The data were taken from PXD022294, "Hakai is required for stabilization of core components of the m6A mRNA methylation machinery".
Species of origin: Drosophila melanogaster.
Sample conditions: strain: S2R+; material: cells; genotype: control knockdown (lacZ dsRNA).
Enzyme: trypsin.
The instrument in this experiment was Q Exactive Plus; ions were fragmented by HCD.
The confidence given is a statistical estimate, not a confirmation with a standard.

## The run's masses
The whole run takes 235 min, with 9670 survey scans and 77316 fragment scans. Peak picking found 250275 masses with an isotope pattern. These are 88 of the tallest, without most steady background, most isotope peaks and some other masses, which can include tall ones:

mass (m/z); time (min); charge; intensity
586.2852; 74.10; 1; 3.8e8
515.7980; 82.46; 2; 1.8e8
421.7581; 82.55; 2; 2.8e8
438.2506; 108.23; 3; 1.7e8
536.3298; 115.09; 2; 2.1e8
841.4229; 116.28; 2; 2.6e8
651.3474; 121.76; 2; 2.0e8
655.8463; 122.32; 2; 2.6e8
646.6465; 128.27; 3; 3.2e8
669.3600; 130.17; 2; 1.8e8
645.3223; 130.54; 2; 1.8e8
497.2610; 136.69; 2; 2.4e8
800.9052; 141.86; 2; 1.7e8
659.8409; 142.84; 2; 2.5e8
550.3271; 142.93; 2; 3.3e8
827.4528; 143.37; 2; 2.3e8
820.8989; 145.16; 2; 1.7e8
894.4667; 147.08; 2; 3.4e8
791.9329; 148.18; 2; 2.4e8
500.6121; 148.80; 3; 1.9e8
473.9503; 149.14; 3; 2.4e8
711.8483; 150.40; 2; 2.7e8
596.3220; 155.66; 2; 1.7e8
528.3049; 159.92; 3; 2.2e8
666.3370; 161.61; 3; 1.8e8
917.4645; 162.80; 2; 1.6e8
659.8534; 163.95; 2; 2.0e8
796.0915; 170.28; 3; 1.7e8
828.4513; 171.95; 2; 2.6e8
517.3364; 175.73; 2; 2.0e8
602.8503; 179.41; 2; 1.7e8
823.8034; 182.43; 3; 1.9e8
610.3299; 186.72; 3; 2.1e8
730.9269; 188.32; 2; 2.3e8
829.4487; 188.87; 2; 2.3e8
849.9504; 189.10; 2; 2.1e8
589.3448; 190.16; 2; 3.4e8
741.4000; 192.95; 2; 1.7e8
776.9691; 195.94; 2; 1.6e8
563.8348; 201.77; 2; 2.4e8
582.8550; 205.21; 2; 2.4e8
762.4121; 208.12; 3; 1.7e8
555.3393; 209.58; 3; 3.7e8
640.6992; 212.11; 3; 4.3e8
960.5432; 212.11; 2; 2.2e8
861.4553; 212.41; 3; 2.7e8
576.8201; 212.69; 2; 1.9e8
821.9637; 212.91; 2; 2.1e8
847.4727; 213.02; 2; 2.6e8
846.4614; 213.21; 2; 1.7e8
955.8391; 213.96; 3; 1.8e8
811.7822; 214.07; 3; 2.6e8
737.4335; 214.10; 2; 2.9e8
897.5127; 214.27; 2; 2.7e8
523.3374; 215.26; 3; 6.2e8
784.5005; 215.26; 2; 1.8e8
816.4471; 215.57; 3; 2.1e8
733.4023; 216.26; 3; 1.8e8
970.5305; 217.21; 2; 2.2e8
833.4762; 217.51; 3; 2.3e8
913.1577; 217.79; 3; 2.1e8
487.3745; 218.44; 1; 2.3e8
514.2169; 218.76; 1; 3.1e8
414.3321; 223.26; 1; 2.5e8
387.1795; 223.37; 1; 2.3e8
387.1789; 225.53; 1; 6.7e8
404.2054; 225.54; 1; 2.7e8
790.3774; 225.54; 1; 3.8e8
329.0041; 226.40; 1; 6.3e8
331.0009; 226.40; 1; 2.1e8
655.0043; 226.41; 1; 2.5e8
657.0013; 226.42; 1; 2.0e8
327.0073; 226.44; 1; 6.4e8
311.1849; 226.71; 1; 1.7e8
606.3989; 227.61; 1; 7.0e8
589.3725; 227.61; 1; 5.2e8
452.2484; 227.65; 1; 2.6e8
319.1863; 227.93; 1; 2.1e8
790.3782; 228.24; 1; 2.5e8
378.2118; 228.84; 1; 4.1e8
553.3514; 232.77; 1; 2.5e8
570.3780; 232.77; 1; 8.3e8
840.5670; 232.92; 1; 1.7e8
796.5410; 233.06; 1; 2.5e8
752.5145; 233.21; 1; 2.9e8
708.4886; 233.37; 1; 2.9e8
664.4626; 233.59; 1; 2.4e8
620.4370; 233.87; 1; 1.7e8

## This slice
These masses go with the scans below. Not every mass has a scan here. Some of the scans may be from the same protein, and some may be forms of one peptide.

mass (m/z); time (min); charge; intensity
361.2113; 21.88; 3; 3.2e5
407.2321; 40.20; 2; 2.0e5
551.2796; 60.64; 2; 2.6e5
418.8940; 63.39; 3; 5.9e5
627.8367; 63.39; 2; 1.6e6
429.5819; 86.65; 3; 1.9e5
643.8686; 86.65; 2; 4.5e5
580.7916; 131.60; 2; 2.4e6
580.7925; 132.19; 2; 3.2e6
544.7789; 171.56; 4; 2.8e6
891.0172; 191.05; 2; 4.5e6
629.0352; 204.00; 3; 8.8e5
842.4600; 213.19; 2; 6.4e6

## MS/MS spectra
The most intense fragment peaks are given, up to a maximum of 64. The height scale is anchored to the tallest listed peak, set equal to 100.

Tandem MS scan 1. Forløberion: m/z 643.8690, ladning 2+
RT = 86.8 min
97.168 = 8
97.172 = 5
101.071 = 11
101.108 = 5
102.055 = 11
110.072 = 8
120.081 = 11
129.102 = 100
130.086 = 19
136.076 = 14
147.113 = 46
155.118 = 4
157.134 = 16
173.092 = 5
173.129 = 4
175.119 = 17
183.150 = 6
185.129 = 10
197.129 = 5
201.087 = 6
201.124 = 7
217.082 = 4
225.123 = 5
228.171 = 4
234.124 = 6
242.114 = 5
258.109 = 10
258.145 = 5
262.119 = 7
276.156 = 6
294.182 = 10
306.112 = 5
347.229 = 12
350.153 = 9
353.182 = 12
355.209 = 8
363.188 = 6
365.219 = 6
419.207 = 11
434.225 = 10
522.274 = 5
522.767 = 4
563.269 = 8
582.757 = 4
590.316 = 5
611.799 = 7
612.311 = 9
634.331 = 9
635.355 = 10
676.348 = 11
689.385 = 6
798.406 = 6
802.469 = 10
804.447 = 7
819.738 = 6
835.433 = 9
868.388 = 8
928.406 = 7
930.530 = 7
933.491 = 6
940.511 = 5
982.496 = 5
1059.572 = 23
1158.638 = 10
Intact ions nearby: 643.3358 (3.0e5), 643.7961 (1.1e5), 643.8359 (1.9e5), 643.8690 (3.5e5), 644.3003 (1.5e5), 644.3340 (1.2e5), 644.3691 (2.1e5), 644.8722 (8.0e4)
What it could be:
  KVEQLVQDSLK | 99%
Interpreted peaks:
147.11 y1
347.23 y3
590.32 y5
689.39 y6
802.47 y7
930.53 y8
1059.57 y9
1158.64 y10
228.17 b2
940.51 b8
129.10 y1-H2O
130.09 y1-NH3
101.11 a1
635.36 precursor-NH3(2+)
101.07 immonium Q
102.06 immonium E

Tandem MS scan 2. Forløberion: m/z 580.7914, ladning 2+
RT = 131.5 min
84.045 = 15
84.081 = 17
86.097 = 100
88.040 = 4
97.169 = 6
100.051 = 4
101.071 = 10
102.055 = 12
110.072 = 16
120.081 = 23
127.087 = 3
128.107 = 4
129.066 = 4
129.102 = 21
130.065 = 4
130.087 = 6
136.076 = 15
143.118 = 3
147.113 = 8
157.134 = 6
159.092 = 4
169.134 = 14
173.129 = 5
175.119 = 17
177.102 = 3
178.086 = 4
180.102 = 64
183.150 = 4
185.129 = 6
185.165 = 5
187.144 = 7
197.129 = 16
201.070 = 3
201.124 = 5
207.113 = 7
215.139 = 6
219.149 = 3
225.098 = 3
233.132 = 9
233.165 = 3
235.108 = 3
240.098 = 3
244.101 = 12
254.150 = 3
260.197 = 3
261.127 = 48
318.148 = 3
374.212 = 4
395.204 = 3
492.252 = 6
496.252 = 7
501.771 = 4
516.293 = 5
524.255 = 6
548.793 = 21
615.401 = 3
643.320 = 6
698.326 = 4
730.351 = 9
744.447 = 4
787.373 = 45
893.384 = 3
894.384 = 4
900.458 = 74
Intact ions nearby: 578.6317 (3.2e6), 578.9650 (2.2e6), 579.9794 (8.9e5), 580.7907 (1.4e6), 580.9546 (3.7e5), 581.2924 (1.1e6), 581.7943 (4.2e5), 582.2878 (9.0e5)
What it could be:
  LM(+15.99)LGSFTGYR | 99%
Interpreted peaks:
175.12 y1
395.20 y3
496.25 y4
643.32 y5
730.35 y6
787.37 y7
900.46 y8
524.26 y9(2+)
261.13 b2
374.21 b3
492.25 y9-CH4SO(2+)
197.13 b2-CH4SO
233.13 a2
548.79 precursor-CH4SO(2+)
207.11 int(SF-CO)
235.11 int(SF)
318.15 int(M(+15.99)LG)
86.10 immonium L/I
120.08 immonium F
136.08 immonium Y

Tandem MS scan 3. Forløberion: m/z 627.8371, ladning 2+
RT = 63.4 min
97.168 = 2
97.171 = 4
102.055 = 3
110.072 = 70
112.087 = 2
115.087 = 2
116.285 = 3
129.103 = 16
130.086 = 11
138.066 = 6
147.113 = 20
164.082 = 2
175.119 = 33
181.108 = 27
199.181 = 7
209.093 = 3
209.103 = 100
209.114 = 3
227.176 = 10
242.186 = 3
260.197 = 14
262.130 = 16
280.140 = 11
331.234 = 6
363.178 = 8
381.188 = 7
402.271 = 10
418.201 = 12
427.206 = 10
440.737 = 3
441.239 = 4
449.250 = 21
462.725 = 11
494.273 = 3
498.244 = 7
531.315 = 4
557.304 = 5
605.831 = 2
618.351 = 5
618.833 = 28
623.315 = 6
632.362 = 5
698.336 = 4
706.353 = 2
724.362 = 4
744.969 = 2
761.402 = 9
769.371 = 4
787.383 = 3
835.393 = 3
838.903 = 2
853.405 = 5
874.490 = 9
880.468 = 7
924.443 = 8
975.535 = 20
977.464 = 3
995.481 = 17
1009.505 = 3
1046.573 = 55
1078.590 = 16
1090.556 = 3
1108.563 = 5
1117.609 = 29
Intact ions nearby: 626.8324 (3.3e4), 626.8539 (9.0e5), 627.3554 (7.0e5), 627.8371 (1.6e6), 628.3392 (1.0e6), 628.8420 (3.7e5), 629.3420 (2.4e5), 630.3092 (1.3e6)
What it could be:
  HAATIETEAALK | 99%
Interpreted peaks:
147.11 y1
260.20 y2
331.23 y3
402.27 y4
531.32 y5
632.36 y6
761.40 y7
874.49 y8
975.54 y9
1046.57 y10
1117.61 y11
209.10 b2
280.14 b3
381.19 b4
494.27 b5
623.32 b6
724.36 b7
853.41 b8
427.21 b8(2+)
924.44 b9
462.73 b9(2+)
995.48 b10
498.24 b10(2+)
1108.56 b11
129.10 y1-H2O
130.09 y1-NH3
242.19 y2-H2O
262.13 b3-H2O
363.18 b4-H2O
706.35 b7-H2O
835.39 b8-H2O
418.20 b8-H2O(2+)
977.46 b10-H2O
1090.56 b11-H2O
181.11 a2
618.83 precursor-H2O(2+)
102.06 immonium E
110.07 immonium H

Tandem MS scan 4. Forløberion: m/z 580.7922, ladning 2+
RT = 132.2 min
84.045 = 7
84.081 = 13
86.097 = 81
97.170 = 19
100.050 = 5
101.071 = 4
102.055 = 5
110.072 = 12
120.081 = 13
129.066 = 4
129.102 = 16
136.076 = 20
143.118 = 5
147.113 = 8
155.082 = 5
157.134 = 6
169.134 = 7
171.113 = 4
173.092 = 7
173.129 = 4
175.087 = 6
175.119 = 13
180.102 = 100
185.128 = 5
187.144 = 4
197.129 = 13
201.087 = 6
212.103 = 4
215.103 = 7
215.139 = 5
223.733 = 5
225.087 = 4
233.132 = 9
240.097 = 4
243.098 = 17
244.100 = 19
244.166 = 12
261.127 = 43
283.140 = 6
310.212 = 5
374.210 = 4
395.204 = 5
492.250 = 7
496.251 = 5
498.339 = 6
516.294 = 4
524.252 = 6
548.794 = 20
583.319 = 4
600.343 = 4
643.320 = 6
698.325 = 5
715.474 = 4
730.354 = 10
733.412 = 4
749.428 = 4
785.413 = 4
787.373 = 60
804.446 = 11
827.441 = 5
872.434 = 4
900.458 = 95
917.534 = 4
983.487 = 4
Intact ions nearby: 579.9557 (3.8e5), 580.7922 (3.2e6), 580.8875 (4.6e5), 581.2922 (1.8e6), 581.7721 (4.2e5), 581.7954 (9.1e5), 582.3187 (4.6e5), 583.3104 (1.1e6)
The same precursor as scan 2. Recurring here: scan 2's y1, y3, y4, y5, y6, y7, y8 and y9(2+).
What it could be:
  LM(+15.99)LGSFTGYR | 99%
Interpreted peaks:
175.12 y1
395.20 y3
496.25 y4
643.32 y5
730.35 y6
787.37 y7
900.46 y8
524.25 y9(2+)
261.13 b2
374.21 b3
492.25 y9-CH4SO(2+)
197.13 b2-CH4SO
310.21 b3-CH4SO
233.13 a2
548.79 precursor-CH4SO(2+)
143.12 int(LG-CO)
171.11 int(LG)
86.10 immonium L/I
120.08 immonium F
136.08 immonium Y

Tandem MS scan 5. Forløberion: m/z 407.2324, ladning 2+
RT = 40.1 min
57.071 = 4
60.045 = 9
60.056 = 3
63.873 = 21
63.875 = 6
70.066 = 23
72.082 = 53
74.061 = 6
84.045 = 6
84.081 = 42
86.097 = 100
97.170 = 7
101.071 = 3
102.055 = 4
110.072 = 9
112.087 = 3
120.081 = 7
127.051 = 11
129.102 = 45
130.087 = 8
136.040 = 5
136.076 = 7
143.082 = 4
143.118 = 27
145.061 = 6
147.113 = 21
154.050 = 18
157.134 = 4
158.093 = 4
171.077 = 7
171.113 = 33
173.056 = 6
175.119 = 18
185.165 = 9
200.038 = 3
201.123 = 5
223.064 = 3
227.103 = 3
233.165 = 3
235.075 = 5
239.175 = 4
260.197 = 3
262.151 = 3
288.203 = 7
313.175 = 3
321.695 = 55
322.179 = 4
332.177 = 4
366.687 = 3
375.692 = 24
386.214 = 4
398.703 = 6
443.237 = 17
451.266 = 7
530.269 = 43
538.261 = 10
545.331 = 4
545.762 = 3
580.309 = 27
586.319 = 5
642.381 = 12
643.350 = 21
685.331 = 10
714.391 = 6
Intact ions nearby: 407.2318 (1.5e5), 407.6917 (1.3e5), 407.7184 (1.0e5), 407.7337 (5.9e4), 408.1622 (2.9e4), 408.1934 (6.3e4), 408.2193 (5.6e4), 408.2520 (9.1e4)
What it could be:
  VAISGPNR | 99%
Interpreted peaks:
175.12 y1
386.21 y3
443.24 y4
530.27 y5
643.35 y6
322.18 y6(2+)
714.39 y7
171.11 b2
158.09 y1-NH3
313.18 y6-H2O(2+)
143.12 a2
127.05 int(SG-H2O)
145.06 int(SG)
201.12 int(IS)
60.05 immonium S
70.07 immonium P
72.08 immonium V
86.10 immonium L/I
112.09 immonium R-NH3

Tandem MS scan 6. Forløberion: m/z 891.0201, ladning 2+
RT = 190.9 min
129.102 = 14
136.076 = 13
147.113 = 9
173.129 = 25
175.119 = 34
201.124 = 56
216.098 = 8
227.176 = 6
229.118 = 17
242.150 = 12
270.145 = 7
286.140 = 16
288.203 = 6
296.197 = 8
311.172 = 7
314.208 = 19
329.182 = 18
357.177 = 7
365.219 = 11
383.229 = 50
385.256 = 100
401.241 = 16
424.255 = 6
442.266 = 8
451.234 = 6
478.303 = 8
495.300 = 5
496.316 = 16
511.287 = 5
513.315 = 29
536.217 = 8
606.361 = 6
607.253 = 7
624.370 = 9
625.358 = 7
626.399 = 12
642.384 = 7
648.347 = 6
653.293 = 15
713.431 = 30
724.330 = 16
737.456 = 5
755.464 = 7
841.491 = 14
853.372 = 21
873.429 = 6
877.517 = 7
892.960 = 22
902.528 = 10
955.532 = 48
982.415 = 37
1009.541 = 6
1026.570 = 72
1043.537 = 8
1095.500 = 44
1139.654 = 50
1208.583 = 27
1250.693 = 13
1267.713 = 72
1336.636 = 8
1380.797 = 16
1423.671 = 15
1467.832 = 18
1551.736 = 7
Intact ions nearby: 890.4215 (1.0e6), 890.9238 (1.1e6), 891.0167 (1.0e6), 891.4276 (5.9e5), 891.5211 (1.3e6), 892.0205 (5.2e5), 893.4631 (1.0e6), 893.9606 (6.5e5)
What it could be:
  SLLSIQLANQSLQPLR | 99%
Interpreted peaks:
175.12 y1
288.20 y2
385.26 y3
513.32 y4
626.40 y5
713.43 y6
841.49 y7
955.53 y8
1026.57 y9
1139.65 y10
1267.71 y11
1380.80 y12
1467.83 y13
201.12 b2
314.21 b3
401.24 b4
642.38 b6
755.46 b7
495.30 y4-H2O
1009.54 y9-NH3
296.20 b3-H2O
383.23 b4-H2O
496.32 b5-H2O
624.37 b6-H2O
625.36 b6-NH3
737.46 b7-H2O
173.13 a2
216.10 int(QS)
227.18 int(LL)
242.15 int(IQ)
311.17 int(SIQ-H2O)
329.18 int(SIQ)
442.27 int(LSIQ)

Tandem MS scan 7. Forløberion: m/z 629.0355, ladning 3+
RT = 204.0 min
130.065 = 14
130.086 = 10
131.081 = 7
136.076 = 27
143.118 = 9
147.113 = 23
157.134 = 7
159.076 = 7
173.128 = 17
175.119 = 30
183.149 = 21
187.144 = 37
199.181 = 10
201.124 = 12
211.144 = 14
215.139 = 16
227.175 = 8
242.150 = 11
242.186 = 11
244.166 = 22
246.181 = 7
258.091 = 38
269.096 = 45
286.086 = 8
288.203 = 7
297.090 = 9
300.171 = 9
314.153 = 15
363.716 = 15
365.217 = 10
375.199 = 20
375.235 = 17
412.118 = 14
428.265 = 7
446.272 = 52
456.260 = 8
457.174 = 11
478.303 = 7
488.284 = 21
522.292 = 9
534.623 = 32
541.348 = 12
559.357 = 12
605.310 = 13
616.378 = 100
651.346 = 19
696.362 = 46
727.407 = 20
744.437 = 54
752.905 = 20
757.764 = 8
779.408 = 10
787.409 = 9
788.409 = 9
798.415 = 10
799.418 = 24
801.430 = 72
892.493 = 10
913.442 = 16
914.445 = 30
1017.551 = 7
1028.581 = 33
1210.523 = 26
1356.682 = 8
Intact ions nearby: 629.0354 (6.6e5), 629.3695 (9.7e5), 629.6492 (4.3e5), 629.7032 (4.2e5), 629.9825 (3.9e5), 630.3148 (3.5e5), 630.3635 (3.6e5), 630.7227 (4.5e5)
What it could be:
  IKWLLTGTDIQGIASLR | 99%
Interpreted peaks:
175.12 y1
288.20 y2
375.24 y3
446.27 y4
559.36 y5
616.38 y6
744.44 y7
242.19 b2
428.27 b3
541.35 b4
1028.58 b9
727.41 y7-NH3
363.72 y7-H2O(2+)
242.15 int(GIA)

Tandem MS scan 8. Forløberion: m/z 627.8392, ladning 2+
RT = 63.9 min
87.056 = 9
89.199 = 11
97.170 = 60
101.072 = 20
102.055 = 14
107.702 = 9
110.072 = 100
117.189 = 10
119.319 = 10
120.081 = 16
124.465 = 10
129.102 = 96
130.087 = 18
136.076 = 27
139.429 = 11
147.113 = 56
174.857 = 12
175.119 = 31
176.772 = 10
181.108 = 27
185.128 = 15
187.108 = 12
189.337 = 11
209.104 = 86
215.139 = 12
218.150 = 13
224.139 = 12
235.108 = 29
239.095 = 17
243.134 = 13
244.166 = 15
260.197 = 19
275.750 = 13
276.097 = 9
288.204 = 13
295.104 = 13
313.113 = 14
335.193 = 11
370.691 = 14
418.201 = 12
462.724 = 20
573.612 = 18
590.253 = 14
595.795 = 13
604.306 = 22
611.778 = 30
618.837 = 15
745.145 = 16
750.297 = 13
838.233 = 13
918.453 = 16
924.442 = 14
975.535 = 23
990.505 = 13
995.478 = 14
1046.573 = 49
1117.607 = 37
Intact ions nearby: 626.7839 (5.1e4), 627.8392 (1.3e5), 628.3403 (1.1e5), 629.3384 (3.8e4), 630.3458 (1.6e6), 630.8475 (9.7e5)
The same precursor as scan 3. Recurring here: scan 3's b9, b9(2+), b10, y1, y2, y9, y10 and y11.
What it could be:
  HAATIETEAALK | 99%
Interpreted peaks:
147.11 y1
260.20 y2
975.54 y9
1046.57 y10
1117.61 y11
209.10 b2
924.44 b9
462.72 b9(2+)
995.48 b10
129.10 y1-H2O
130.09 y1-NH3
418.20 b8-H2O(2+)
181.11 a2
618.84 precursor-H2O(2+)
102.06 immonium E
110.07 immonium H

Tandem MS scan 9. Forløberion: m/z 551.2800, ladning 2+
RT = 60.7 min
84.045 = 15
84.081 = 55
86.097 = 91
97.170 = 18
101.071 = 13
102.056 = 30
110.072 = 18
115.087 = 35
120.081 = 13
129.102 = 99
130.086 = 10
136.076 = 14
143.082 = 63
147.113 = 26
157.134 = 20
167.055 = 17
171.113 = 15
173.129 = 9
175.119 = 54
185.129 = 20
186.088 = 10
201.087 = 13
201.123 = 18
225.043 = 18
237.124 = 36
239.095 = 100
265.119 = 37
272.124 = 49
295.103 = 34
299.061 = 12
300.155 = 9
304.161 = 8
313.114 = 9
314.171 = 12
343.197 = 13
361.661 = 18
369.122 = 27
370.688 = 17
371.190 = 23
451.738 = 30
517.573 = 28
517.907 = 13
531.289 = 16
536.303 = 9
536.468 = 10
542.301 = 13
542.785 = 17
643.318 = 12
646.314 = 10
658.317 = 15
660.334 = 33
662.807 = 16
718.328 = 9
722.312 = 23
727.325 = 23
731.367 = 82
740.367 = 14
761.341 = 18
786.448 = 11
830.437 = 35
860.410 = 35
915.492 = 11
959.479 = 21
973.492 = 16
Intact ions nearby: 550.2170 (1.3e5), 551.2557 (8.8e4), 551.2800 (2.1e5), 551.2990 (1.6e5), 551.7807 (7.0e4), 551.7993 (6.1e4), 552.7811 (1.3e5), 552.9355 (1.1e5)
What it could be:
  AAEVAENLER | 99%
Interpreted peaks:
175.12 y1
304.16 y2
531.29 y4
660.33 y5
731.37 y6
830.44 y7
959.48 y8
143.08 b2
272.12 b3
371.19 b4
115.09 a2
343.20 a4
300.16 int(AEV)
84.05 immonium E-H2O
86.10 immonium L/I
102.06 immonium E

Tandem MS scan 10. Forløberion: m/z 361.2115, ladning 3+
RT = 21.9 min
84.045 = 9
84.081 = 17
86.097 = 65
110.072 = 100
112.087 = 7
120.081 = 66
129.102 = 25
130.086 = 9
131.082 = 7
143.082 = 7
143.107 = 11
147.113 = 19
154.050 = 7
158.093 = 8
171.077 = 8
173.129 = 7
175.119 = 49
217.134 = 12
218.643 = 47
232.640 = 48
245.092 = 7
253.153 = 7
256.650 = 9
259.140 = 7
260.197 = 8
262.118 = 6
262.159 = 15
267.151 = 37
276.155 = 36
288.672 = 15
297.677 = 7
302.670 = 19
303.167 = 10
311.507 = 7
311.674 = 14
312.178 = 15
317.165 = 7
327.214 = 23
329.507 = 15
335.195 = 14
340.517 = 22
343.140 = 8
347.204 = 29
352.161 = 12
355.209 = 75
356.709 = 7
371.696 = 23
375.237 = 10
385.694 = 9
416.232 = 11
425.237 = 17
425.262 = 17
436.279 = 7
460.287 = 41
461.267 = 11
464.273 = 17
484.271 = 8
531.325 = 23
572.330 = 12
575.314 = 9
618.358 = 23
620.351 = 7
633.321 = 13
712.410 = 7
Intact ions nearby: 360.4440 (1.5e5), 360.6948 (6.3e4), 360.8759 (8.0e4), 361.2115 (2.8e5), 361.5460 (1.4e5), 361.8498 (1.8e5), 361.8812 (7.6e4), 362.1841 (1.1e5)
What it could be:
  RLGHSALATR | 99%
Interpreted peaks:
175.12 y1
347.20 y3
460.29 y4
531.33 y5
618.36 y6
327.21 b3
464.27 b4
232.64 b4(2+)
276.16 b5(2+)
311.67 b6(2+)
158.09 y1-NH3
259.14 y2-NH3
267.15 b5-H2O(2+)
302.67 b6-H2O(2+)
436.28 a4
355.21 precursor-H2O(3+)
86.10 immonium L/I
110.07 immonium H
112.09 immonium R-NH3

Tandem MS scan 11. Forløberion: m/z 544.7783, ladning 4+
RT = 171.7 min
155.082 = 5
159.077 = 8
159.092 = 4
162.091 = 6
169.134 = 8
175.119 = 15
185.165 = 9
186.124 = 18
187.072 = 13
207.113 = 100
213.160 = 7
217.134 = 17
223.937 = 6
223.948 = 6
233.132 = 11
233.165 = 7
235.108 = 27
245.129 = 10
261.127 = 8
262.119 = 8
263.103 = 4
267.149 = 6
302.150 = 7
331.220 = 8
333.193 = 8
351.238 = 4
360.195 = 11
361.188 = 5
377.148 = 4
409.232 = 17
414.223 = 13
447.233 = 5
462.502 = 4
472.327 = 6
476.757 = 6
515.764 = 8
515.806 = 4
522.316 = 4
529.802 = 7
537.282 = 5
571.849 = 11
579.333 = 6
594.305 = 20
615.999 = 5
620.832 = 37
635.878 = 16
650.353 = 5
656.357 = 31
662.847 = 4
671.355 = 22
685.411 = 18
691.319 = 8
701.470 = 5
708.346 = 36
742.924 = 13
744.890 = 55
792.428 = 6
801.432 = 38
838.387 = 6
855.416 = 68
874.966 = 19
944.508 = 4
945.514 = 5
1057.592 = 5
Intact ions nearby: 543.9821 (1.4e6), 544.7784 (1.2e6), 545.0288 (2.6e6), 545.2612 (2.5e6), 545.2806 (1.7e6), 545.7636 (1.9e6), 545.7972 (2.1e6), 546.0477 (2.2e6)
What it could be:
  ADSGPFLFTPIHFNSVDRR | 99%
Interpreted peaks:
175.12 y1
331.22 y2
447.23 y7(2+)
515.76 y8(2+)
620.83 y10(2+)
414.22 y10(3+)
671.36 y11(2+)
744.89 y12(2+)
801.43 y13(2+)
874.97 y14(2+)
616.00 y15(3+)
187.07 b2
662.85 y11-NH3(2+)
792.43 y13-H2O(2+)
159.08 a2
302.15 int(GPF)
Likely interfering peptide: M(+15.99)LVLVLGDLHIPHR, 3+, precursor 543.65. Ions: b2 261.13, b3 360.20, y3 409.23, y4 522.32, y8 944.51, y9 1057.59

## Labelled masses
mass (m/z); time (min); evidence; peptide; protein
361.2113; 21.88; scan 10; RLGHSALATR; brun
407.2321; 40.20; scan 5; VAISGPNR; brun
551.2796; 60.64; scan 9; AAEVAENLER; brun
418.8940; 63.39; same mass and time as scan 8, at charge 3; HAATIETEAALK; brun
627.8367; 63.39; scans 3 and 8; HAATIETEAALK; brun
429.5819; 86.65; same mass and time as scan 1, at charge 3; KVEQLVQDSLK; fwd
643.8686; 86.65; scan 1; KVEQLVQDSLK; fwd
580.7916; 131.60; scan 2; LM(+15.99)LGSFTGYR; brun
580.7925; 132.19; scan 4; LM(+15.99)LGSFTGYR; brun
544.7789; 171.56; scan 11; ADSGPFLFTPIHFNSVDRR; brun
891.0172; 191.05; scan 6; SLLSIQLANQSLQPLR; brun
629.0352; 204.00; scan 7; IKWLLTGTDIQGIASLR; brun
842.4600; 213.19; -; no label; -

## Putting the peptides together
- Scans 2, 3, 4, 5, 6, 7, 8, 9, 10 and 11: 8 peptides of Protein brunelleschi (brun, Q9VIL0). These scans cover residues 437-448, 528-537, 569-578, 658-676, 1088-1097, 1126-1142, 1184-1199 and 1224-1231 of its 1320 residues.